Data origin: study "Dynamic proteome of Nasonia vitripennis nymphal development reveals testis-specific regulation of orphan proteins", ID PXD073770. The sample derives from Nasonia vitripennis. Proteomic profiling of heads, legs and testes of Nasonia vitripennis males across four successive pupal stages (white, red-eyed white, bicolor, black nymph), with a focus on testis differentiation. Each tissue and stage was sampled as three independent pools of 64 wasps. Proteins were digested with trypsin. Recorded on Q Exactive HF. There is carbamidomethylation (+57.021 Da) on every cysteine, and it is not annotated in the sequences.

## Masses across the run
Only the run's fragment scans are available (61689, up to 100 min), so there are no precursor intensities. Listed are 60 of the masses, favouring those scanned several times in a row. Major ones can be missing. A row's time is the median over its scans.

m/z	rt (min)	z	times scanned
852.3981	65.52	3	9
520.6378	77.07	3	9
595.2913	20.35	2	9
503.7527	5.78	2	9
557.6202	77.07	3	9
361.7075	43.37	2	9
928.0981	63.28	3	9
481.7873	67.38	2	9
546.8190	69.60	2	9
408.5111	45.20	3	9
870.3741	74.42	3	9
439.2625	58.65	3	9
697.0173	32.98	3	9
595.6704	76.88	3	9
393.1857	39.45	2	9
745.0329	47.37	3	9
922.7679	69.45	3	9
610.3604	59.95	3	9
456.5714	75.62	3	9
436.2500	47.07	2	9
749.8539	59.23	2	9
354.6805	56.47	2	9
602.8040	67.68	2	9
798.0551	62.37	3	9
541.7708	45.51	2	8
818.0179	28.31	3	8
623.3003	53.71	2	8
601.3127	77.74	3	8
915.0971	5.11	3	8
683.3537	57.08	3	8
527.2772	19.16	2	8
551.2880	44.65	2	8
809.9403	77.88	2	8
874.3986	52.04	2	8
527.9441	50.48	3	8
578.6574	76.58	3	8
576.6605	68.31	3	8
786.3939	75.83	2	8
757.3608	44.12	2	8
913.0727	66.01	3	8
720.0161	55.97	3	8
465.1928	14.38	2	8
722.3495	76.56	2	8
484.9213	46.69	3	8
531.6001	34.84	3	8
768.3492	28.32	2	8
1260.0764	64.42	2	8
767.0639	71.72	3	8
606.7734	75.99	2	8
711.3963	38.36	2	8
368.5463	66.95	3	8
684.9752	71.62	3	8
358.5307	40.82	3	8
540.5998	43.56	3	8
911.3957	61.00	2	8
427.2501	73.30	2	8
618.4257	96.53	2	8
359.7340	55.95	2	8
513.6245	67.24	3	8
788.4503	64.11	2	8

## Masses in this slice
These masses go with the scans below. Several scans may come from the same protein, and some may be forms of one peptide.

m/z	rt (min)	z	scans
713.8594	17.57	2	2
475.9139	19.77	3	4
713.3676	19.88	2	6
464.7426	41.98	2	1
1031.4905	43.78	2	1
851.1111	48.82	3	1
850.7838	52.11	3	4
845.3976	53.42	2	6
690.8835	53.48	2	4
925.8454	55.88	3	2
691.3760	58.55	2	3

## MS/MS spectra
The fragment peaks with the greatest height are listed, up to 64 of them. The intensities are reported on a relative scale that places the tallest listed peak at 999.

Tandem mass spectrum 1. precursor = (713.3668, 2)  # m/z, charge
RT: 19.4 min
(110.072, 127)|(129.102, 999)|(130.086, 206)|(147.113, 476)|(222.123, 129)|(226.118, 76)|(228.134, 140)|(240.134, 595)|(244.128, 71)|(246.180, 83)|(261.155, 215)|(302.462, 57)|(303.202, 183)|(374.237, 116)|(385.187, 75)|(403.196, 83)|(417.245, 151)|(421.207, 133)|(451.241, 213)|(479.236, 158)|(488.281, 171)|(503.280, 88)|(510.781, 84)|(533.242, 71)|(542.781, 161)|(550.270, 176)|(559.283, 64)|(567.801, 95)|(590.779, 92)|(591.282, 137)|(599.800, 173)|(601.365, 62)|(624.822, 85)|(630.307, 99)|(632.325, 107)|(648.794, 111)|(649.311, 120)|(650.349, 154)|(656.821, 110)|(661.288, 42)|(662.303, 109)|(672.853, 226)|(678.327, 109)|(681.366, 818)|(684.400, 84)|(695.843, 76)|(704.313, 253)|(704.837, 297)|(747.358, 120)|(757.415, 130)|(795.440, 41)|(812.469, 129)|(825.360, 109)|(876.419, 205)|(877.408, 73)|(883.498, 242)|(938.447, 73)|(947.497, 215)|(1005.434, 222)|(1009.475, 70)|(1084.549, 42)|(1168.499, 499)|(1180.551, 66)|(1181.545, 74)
Marked peaks:
- y1+ +K, 147.113
- y2+ +V, 246.180
- y3+ +G, 303.202
- y4+ +N, 417.245
- y5+ +A, 488.281
- y6+ +I, 601.365
- y9+ +AQM[Oxidation], 947.497
- y10+ +H, 1084.549
- y10++, 542.781
- y11++ +N, 599.800
- y12++ +N, 656.821
- b2+ +LN, 228.134
- b4+ +NH, 479.236
- b5+ +A, 550.270
- b6+ +Q, 678.327
- b7+ +M[Oxidation], 825.360
- b8+ +I, 938.447
- b9+ +A, 1009.475
- b11+ +NG, 1180.551
- b11++, 590.779
- y1-H2O+, 129.102
- y1-NH3+, 130.086
- y7-CH4SO+, 684.400
- y9-CH4SO+, 883.498
- y10-CH4SO++, 510.781
- y11-CH4SO++, 567.801
- y11-NH3++, 591.282
- y12-CH4SO++, 624.822
- b5-NH3+, 533.242
- a4+, 451.241
- prec-CH4SO++, 681.366
- imm(H), 110.072
- b11+ 13C, 1181.545
Candidate peptides:
* LNNHAQM[Oxidation]IANGVK - 0.99
Probable second peptide in the scan: EKYEEDEELNK, charge 2, m/z 713.32; its peaks: y2+ 261.155, y3+ 374.237, b3+ 421.207, y4+ 503.280, y5+ 632.325, y8+ 1005.434, y9+ 1168.499

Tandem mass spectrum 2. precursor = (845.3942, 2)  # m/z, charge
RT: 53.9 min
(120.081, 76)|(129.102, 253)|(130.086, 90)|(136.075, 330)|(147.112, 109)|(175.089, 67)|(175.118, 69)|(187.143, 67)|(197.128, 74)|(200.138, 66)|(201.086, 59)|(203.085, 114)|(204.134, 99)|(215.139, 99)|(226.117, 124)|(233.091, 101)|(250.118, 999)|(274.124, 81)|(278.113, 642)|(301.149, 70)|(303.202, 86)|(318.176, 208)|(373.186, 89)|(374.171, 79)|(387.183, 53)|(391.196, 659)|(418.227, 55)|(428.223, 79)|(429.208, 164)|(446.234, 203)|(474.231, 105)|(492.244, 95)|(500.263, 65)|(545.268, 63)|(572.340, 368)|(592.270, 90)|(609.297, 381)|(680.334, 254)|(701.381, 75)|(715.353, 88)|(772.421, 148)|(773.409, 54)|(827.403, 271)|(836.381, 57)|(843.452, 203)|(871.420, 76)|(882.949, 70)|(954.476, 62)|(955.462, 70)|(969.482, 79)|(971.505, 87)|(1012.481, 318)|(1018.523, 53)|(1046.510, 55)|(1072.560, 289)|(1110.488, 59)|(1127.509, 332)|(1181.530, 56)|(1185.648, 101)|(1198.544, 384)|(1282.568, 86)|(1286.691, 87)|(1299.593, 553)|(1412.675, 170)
Marked peaks:
- y1+ +K, 147.112
- y2+ +G, 204.134
- y3+ +N, 318.176
- y4+ +Q, 446.234
- y5+ +Y, 609.297
- y6+ +A, 680.334
- y7+ +F, 827.403
- y8+ +Q, 955.462
- y9+ +G, 1012.481
- y10+ +D, 1127.509
- y11+ +A, 1198.544
- y12+ +T, 1299.593
- y13+ +L, 1412.675
- b2+ +NY, 278.113
- b3+ +L, 391.196
- b4+ +T, 492.244
- y1-H2O+, 129.102
- y1-NH3+, 130.086
- y3-NH3+, 301.149
- y4-H2O+, 428.223
- y4-NH3+, 429.208
- y5-NH3+, 592.270
- y10-NH3+, 1110.488
- y12-NH3+, 1282.568
- b3-H2O+, 373.186
- b3-NH3+, 374.171
- b4-H2O+, 474.231
- b5-H2O+, 545.268
- a2+, 250.118
- prec-H2O++, 836.381
- internal LT-CO, 187.143
- internal LT-H2O, 197.128
- internal LT, 215.139
- imm(F), 120.081
- imm(Y), 136.075
Candidate peptides:
* NYLTADGQFAYQNGK - 0.99

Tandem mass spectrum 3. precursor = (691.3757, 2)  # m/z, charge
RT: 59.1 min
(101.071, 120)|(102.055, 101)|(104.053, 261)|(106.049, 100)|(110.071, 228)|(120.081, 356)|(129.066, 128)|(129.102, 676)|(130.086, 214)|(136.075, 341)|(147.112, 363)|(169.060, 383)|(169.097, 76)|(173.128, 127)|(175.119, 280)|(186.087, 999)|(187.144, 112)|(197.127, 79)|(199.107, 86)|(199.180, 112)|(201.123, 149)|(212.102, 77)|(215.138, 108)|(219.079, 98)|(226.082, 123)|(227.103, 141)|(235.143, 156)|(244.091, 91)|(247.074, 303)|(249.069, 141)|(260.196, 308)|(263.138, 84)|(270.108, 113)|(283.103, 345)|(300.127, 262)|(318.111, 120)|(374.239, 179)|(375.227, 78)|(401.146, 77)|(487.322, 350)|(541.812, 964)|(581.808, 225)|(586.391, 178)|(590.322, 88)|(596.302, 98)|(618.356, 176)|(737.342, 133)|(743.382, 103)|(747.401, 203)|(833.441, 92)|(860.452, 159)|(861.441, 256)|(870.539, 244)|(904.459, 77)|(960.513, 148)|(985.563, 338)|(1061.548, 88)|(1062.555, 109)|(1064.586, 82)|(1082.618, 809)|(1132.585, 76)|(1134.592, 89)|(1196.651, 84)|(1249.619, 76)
Marked peaks:
- y1+ +K, 147.112
- y2+ +L, 260.196
- y3+ +N, 374.239
- y4+ +L, 487.322
- y5+ +V, 586.391
- y8+ +GNL, 870.539
- y9+ +N[Deamidated], 985.563
- y10+ +P, 1082.618
- y10++, 541.812
- y11+ +N, 1196.651
- b2+ +GQ, 186.087
- b3+ +N, 300.127
- y1-H2O+, 129.102
- y1-NH3+, 130.086
- y11-NH3++, 590.322
- b2-NH3+, 169.060
- b3-NH3+, 283.103
- internal NP, 212.102
- internal PN[Deamidated]G, 270.108
- internal PN[Deamidated]GNLV, 596.302
- imm(Q), 101.071
Candidate peptides:
* GQNPN[Deamidated]GNLVLNLK - 0.99

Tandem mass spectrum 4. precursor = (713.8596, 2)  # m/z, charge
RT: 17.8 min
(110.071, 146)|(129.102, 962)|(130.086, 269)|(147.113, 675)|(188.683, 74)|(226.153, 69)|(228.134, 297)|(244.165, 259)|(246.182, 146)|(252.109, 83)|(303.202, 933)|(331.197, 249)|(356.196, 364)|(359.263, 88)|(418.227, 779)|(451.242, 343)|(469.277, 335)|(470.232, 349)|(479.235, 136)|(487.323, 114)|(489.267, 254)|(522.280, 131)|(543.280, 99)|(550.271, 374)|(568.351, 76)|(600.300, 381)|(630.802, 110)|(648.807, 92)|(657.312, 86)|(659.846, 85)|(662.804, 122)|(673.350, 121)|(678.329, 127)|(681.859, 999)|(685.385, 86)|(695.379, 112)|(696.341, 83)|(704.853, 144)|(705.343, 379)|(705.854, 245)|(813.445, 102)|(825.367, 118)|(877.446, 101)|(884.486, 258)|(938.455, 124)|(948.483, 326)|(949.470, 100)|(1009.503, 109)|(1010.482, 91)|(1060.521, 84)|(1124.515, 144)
Compared with scan 1, this peptide measures about 0.99 Da heavier. The peaks in common include that scan's b4+, b5+, b6+, b7+, b8+, y1+, y2+ and y3+. Shifted by that mass, divided by the ion's charge: that scan's y4+ to 418.227, y5+ to 489.267, y9+ to 948.483, y10++ to 543.280, y11++ to 600.300.
Marked peaks:
- y1+ +K, 147.113
- y2+ +V, 246.182
- y3+ +G, 303.202
- y4+ +N[Deamidated], 418.227
- y5+ +A, 489.267
- y8+ +QM[Oxidation]I, 877.446
- y9+ +A, 948.483
- y10++ +H, 543.280
- y11++ +N, 600.300
- y12++ +N, 657.312
- b2+ +LN, 228.134
- b4+ +NH, 479.235
- b5+ +A, 550.271
- b6+ +Q, 678.329
- b7+ +M[Oxidation], 825.367
- b8+ +I, 938.455
- b9+ +A, 1009.503
- b10+ +N[Deamidated], 1124.515
- y1-H2O+, 129.102
- y1-NH3+, 130.086
- y7-CH4SO+, 685.385
- y8-CH4SO+, 813.445
- y9-CH4SO+, 884.486
- y12-NH3++, 648.807
- b10-CH4SO+, 1060.521
- a4+, 451.242
- a5+, 522.280
- prec-CH4SO++, 681.859
- prec-H2O++, 704.853
- prec-NH3++, 705.343
- internal NH, 252.109
- imm(H), 110.071
Candidate peptides:
* LNNHAQM[Oxidation]IAN[Deamidated]GVK - 0.99

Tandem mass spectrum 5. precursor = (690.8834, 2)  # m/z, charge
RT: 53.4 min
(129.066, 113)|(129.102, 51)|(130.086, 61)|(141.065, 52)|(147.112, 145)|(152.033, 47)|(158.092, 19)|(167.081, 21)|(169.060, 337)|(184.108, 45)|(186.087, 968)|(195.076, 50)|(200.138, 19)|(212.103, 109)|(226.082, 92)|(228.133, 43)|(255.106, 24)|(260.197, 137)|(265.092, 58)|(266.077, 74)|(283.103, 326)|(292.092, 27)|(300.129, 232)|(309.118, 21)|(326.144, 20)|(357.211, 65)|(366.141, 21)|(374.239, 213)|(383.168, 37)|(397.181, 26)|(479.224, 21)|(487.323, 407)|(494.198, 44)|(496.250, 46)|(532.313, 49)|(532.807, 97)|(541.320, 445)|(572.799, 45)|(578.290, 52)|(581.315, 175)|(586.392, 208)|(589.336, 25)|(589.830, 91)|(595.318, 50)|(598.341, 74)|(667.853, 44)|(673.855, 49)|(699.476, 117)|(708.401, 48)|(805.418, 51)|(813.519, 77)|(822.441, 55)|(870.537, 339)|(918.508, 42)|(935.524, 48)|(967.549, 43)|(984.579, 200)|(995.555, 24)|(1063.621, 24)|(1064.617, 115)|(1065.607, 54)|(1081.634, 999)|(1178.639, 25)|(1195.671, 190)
Compared with scan 3, this peptide measures about 0.98 Da lighter. Shared peaks include that scan's b2+, b3+, y1+, y2+, y3+, y4+, y5+ and y8+. Moved by the same mass, divided by the ion's charge: that scan's y9+ to 984.579, y10+ to 1081.634, y10++ to 541.320, y11+ to 1195.671.
Marked peaks:
- y1+ +K, 147.112
- y2+ +L, 260.197
- y3+ +N, 374.239
- y4+ +L, 487.323
- y5+ +V, 586.392
- y6+ +L, 699.476
- y7+ +N, 813.519
- y8+ +G, 870.537
- y9+ +N, 984.579
- y10+ +P, 1081.634
- y10++, 541.320
- y11+ +N, 1195.671
- y11++, 598.341
- b2+ +GQ, 186.087
- b3+ +N, 300.129
- b4+ +P, 397.181
- y1-H2O+, 129.102
- y1-NH3+, 130.086
- y3-NH3+, 357.211
- y9-NH3+, 967.549
- y10-NH3+, 1064.617
- y10-NH3++, 532.807
- y11-NH3+, 1178.639
- y11-NH3++, 589.830
- b2-NH3+, 169.060
- b3-NH3+, 283.103
- b5-NH3+, 494.198
- a2+, 158.092
- internal NP-CO, 184.108
- internal NL-CO, 200.138
- internal NP, 212.103
- internal NL, 228.133
- internal NPN, 326.144
- internal NPNG, 383.168
- internal PNGNL, 496.250
- internal PNGNLV, 595.318
Candidate peptides:
* GQNPNGNLVLNLK - 0.99

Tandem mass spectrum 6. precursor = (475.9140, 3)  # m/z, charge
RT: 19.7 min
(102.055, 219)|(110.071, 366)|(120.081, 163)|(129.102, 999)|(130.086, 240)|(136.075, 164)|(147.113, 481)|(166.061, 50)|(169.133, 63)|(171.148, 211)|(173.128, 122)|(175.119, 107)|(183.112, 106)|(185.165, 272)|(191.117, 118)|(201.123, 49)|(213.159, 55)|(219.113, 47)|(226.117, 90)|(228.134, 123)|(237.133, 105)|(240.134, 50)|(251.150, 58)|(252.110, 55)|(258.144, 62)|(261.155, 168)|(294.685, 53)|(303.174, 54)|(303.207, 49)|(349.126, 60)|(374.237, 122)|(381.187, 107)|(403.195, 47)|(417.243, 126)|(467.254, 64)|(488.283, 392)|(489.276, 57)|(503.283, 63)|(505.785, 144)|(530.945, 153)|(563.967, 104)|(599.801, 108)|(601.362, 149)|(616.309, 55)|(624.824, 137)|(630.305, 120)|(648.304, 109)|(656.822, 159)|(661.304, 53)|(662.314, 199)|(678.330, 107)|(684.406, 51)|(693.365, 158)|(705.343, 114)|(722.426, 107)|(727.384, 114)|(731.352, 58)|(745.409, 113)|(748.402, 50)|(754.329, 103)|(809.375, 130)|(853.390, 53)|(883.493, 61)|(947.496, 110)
Same neutral mass as scan 1, at another charge and at about the same time. Recurring here: that scan's b6+, y1+, y4+, y5+, y6+, y9+, y11++ and y12++.
Marked peaks:
- y1+ +K, 147.113
- y4+ +NGV, 417.243
- y5+ +A, 488.283
- y6+ +I, 601.362
- y7+ +M[Oxidation], 748.402
- y9+ +AQ, 947.496
- y11++ +NH, 599.801
- y12++ +N, 656.822
- b2+ +LN, 228.134
- b6+, 678.330
- y1-H2O+, 129.102
- y1-NH3+, 130.086
- y7-CH4SO+, 684.406
- y9-CH4SO+, 883.493
- y12-CH4SO++, 624.824
- y12-NH3++, 648.304
- b6-NH3+, 661.304
- imm(H), 110.071
Candidate peptides:
* LNNHAQM[Oxidation]IANGVK - 0.99

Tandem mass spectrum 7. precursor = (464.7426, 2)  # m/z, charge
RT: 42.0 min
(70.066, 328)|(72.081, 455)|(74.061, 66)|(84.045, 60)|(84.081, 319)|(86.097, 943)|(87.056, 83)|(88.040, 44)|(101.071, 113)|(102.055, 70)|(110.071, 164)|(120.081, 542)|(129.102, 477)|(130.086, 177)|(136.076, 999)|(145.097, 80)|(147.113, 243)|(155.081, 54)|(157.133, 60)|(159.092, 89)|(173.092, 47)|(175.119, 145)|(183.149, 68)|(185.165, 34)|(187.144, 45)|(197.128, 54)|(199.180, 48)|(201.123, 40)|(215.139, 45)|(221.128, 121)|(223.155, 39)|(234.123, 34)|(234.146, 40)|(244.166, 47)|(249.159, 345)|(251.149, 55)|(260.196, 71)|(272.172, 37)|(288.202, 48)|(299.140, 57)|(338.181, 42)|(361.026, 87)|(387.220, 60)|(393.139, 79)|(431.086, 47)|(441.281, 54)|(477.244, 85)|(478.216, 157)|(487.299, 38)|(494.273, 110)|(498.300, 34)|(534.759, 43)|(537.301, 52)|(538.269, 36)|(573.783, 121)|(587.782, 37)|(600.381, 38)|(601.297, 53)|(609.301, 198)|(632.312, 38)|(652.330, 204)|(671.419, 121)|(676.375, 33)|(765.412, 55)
Marked peaks:
- y1+ +K, 147.113
- y2+ +L, 260.196
- y4+ +YN, 537.301
- y5+ +D, 652.330
- y6+ +I, 765.412
- y1-H2O+, 129.102
- y1-NH3+, 130.086
- a2+, 249.159
- internal DYN, 393.139
- imm(K-NH3), 84.081
- imm(L/I), 86.097
- imm(N), 87.056
- imm(D), 88.040
- imm(Y), 136.076
Candidate peptides:
* YIDYNLK - 0.99

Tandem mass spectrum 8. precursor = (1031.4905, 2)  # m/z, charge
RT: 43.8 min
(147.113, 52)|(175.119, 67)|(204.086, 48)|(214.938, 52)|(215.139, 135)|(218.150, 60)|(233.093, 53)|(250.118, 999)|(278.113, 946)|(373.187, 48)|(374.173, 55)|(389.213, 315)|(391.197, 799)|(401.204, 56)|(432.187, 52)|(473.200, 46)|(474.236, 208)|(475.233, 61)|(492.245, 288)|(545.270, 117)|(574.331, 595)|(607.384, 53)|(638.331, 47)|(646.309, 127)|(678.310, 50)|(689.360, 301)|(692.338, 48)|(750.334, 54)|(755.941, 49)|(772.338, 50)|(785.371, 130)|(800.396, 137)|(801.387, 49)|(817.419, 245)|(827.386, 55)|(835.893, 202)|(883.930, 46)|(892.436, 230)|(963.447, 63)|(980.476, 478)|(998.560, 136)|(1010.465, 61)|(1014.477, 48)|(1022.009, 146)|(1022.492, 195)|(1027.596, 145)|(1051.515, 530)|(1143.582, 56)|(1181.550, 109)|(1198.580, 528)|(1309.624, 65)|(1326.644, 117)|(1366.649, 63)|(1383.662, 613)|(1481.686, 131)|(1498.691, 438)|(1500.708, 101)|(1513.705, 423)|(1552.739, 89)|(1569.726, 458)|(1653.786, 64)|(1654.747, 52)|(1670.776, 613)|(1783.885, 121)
Marked peaks:
- y1+ +K, 147.113
- y2+ +A, 218.150
- y4+ +GN, 389.213
- y6+ +GK, 574.331
- y7+ +N[Deamidated], 689.360
- y8+ +Q, 817.419
- y9+ +Y, 980.476
- y10+ +A, 1051.515
- y11+ +F, 1198.580
- y12+ +Q, 1326.644
- y13+ +G, 1383.662
- y13++, 692.338
- y14+ +D, 1498.691
- y15+ +A, 1569.726
- y15++, 785.371
- y16+ +T, 1670.776
- y16++, 835.893
- y17+ +L, 1783.885
- y17++, 892.436
- b2+ +NY, 278.113
- b3+ +L, 391.197
- b4+ +T, 492.245
- b6+ +AD, 678.310
- b9+ +GQF, 1010.465
- y8-NH3+, 800.396
- y9-NH3+, 963.447
- y11-NH3+, 1181.550
- y12-NH3+, 1309.624
- y13-NH3+, 1366.649
- y14-NH3+, 1481.686
- y16-NH3++, 827.386
- y17-NH3++, 883.930
- b3-H2O+, 373.187
- b3-NH3+, 374.173
- b4-H2O+, 474.236
- b5-H2O+, 545.270
- b15-H2O+, 1654.747
- a2+, 250.118
- internal LT, 215.139
- internal LTAD, 401.204
Candidate peptides:
* NYLTADGQFAYQN[Deamidated]GKGNAK with an M+1 precursor - 0.90

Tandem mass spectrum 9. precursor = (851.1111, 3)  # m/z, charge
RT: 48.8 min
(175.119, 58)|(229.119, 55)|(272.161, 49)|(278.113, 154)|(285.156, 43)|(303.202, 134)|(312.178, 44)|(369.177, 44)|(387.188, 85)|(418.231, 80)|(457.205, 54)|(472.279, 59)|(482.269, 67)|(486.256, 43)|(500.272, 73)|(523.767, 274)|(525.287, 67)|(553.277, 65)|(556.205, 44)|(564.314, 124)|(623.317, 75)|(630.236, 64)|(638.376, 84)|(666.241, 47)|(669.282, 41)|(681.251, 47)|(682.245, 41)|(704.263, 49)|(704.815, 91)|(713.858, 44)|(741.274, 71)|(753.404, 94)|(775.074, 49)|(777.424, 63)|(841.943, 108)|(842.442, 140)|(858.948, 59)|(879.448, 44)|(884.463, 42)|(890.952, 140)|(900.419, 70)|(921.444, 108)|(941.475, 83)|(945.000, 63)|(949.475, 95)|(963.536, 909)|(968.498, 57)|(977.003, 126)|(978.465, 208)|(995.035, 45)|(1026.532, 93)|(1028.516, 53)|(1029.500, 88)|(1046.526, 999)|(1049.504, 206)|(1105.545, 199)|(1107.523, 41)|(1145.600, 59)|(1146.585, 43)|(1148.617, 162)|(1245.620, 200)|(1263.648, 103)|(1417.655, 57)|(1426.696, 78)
Marked peaks:
- y3+ +GVK, 303.202
- y4+ +N[Deamidated], 418.231
- y13+, 1426.696
- y13++, 713.858
- y15++ +EK, 842.442
- y16++ +P, 890.952
- y17++ +T, 941.475
- y18++ +A, 977.003
- y19++ +V, 1026.532
- y22+++ +TGL, 775.074
- b2+ +LD, 229.119
- b4+ +TG, 387.188
- b5+ +L, 500.272
- y18-CH4SO++, 945.000
- y18-NH3++, 968.498
- b4-H2O+, 369.177
- b5-H2O+, 482.269
- b8-H2O+, 753.404
- a5+, 472.279
Candidate peptides:
* LDTGLVATPEKLNNHAQM[Oxidation]IAN[Deamidated]GVK - 0.85

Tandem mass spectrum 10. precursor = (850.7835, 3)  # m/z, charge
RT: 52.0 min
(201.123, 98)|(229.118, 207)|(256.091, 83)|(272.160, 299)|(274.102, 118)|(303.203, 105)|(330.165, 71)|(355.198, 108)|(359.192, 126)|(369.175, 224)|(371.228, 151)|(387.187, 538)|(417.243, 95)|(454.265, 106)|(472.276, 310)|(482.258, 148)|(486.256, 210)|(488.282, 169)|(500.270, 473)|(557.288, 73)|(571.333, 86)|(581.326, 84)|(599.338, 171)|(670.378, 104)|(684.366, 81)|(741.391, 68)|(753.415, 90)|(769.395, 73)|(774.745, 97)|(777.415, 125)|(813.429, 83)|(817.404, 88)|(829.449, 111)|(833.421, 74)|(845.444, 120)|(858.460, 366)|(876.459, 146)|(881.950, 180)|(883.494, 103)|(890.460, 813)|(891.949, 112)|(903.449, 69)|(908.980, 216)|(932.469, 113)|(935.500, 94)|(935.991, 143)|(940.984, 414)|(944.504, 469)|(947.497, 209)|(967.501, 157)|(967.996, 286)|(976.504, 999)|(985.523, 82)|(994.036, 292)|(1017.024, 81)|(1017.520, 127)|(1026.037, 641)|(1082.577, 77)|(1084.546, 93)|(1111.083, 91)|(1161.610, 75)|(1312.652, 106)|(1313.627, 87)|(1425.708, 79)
Against scan 9, this peptide measures about 0.98 Da lighter. Shared peaks include that scan's b2+, b4+, b5+ and y3+. Shifted by that mass, divided by the ion's charge: scan 9's y4+ to 417.243, y16++ to 890.460, y17++ to 940.984, y18++ to 976.504, y19++ to 1026.037.
Marked peaks:
- y3+ +GVK, 303.203
- y4+ +N, 417.243
- y5+ +A, 488.282
- y8+ +QM[Oxidation]I, 876.459
- y9+ +A, 947.497
- y10+ +H, 1084.546
- y14++, 777.415
- y16++ +PE, 890.460
- y17++ +T, 940.984
- y18++ +A, 976.504
- y19++ +V, 1026.037
- y20++ +L, 1082.577
- y21++ +G, 1111.083
- y22++ +T, 1161.610
- y22+++, 774.745
- b2+ +LD, 229.118
- b3+ +T, 330.165
- b4+ +G, 387.187
- b5+ +L, 500.270
- b6+ +V, 599.338
- b7+ +A, 670.378
- y9-CH4SO+, 883.494
- y15-NH3++, 833.421
- y16-CH4SO++, 858.460
- y16-NH3++, 881.950
- y17-CH4SO++, 908.980
- y17-NH3++, 932.469
- y18-CH4SO++, 944.504
- y18-H2O++, 967.501
- y18-NH3++, 967.996
- y19-CH4SO++, 994.036
- y19-H2O++, 1017.024
- y19-NH3++, 1017.520
- b4-H2O+, 369.175
- b5-H2O+, 482.258
- b6-H2O+, 581.326
- b8-H2O+, 753.415
- a2+, 201.123
- a4+, 359.192
- a5+, 472.276
- prec-CH4SO+++, 829.449
- internal DTG-H2O, 256.091
- internal TGL, 272.160
- internal DTG, 274.102
- internal PEK, 355.198
- internal EKL, 371.228
Candidate peptides:
* LDTGLVATPEKLNNHAQM[Oxidation]IANGVK - 0.99

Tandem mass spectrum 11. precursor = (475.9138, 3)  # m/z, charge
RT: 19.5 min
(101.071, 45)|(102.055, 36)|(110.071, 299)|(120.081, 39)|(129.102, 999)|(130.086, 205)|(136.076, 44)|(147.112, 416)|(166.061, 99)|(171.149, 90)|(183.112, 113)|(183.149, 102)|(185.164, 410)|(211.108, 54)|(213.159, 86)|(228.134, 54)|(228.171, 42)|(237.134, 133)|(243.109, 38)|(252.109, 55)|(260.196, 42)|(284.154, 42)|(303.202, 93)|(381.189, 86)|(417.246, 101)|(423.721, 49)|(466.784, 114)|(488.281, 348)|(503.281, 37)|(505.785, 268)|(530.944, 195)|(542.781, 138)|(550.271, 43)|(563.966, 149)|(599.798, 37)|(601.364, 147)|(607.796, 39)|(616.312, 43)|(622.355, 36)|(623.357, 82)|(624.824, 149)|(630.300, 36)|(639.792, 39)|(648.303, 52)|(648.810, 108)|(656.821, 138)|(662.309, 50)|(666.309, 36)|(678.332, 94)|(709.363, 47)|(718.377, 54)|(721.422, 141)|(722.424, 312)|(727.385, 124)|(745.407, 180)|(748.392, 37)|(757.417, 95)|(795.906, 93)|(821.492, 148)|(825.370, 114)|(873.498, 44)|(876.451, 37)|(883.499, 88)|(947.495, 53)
The same neutral mass as scan 1, in a different charge state and at about the same time. Recurring here: scan 1's y3+, y4+, y5+, y6+, y9+, y10++, y11++ and y12++.
Marked peaks:
- y1+ +K, 147.112
- y3+ +GV, 303.202
- y4+ +N, 417.246
- y5+ +A, 488.281
- y6+ +I, 601.364
- y7+ +M[Oxidation], 748.392
- y8+ +Q, 876.451
- y9+ +A, 947.495
- y10++ +H, 542.781
- y11++ +N, 599.798
- y12++ +N, 656.821
- b2+ +LN, 228.134
- b5+ +NHA, 550.271
- b6+ +Q, 678.332
- b7+ +M[Oxidation], 825.370
- y1-H2O+, 129.102
- y1-NH3+, 130.086
- y2-H2O+, 228.171
- y9-CH4SO+, 883.499
- y12-CH4SO++, 624.824
- y12-NH3++, 648.303
- b2-NH3+, 211.108
- internal ANG, 243.109
- imm(Q), 101.071
- imm(H), 110.071
Candidate peptides:
* LNNHAQM[Oxidation]IANGVK - 0.99

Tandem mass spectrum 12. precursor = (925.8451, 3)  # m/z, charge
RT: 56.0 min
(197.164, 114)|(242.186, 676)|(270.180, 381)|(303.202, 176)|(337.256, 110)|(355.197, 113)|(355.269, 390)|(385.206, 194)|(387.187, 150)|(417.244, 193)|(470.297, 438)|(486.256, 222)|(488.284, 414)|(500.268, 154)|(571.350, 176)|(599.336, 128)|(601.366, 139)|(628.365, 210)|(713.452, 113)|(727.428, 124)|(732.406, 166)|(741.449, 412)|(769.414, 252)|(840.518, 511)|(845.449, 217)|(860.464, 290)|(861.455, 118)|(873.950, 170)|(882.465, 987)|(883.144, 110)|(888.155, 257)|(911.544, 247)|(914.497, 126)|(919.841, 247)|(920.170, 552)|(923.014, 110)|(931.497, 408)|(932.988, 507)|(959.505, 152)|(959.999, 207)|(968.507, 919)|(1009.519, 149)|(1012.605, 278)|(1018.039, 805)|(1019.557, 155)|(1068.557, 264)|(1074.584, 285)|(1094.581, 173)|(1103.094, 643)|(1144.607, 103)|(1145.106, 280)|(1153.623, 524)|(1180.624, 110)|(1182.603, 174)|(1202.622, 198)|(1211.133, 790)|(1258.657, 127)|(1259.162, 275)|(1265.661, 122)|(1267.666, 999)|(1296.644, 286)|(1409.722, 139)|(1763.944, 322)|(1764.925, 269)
Compared with scan 10, the neutral mass is about 225.18 Da heavier. Recurring here: scan 10's y3+, y4+ and y5+.
Marked peaks:
- y3+ +GVK, 303.202
- y4+ +N, 417.244
- y5+ +A, 488.284
- y6+ +I, 601.366
- y7+ +M, 732.406
- y8+ +Q, 860.464
- y9+ +A, 931.497
- y10+ +H, 1068.557
- y11+ +N, 1182.603
- y12+ +N, 1296.644
- y13+ +L, 1409.722
- y14++ +K, 769.414
- y16++ +PE, 882.465
- y17++ +T, 932.988
- y18++ +A, 968.507
- y19++ +V, 1018.039
- y20++ +L, 1074.584
- y21++ +G, 1103.094
- y22++ +T, 1153.623
- y23++ +D, 1211.133
- y24++ +L, 1267.666
- y24+++, 845.449
- b2+ +IK, 242.186
- b3+ +L, 355.269
- b4+ +D, 470.297
- b5+ +T, 571.350
- b6+ +G, 628.365
- b7+ +L, 741.449
- b8+ +V, 840.518
- b9+ +A, 911.544
- b10+ +T, 1012.605
- b17++, 923.014
- b24++, 1265.661
- y16-NH3++, 873.950
- y18-H2O++, 959.505
- y18-NH3++, 959.999
- y19-NH3++, 1009.519
- y21-NH3++, 1094.581
- y22-NH3++, 1145.106
- y23-NH3++, 1202.622
- y24-H2O++, 1258.657
- y24-NH3++, 1259.162
- b3-H2O+, 337.256
- b17-NH3++, 914.497
- a7+, 713.452
- prec-H2O+++, 919.841
- prec-NH3+++, 920.170
- internal GLV, 270.180
- internal PEK, 355.197
- internal LDTG, 387.187
Candidate peptides:
* IKLDTGLVATPEKLNNHAQMIANGVK - 0.99

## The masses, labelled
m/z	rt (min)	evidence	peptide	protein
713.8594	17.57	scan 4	LNNHAQM[Oxidation]IAN[Deamidated]GVK	Apolipophorins (A0A7M7G5E8)
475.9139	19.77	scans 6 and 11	LNNHAQM[Oxidation]IANGVK	Apolipophorins (A0A7M7G5E8)
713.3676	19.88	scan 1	LNNHAQM[Oxidation]IANGVK	Apolipophorins (A0A7M7G5E8)
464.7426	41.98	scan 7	YIDYNLK	Apolipophorins (A0A7M7G5E8)
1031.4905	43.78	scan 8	NYLTADGQFAYQN[Deamidated]GKGNAK with an M+1 precursor	Apolipophorins (A0A7M7G5E8)
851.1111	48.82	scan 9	LDTGLVATPEKLNNHAQM[Oxidation]IAN[Deamidated]GVK	Apolipophorins (A0A7M7G5E8)
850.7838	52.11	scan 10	LDTGLVATPEKLNNHAQM[Oxidation]IANGVK	Apolipophorins (A0A7M7G5E8)
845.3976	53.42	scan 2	NYLTADGQFAYQNGK	Apolipophorins (A0A7M7G5E8)
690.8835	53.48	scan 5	GQNPNGNLVLNLK	Apolipophorins (A0A7M7G5E8)
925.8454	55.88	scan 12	IKLDTGLVATPEKLNNHAQMIANGVK	Apolipophorins (A0A7M7G5E8)
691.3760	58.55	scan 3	GQNPN[Deamidated]GNLVLNLK	Apolipophorins (A0A7M7G5E8)

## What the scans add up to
- Scans 1, 2, 3, 4, 5, 6, 7, 8, 9, 10, 11 and 12: 7 peptides of Apolipophorins (100120378, A0A7M7G5E8). These scans cover residues 1385-1417 and 1421-1452 of its 3385 residues.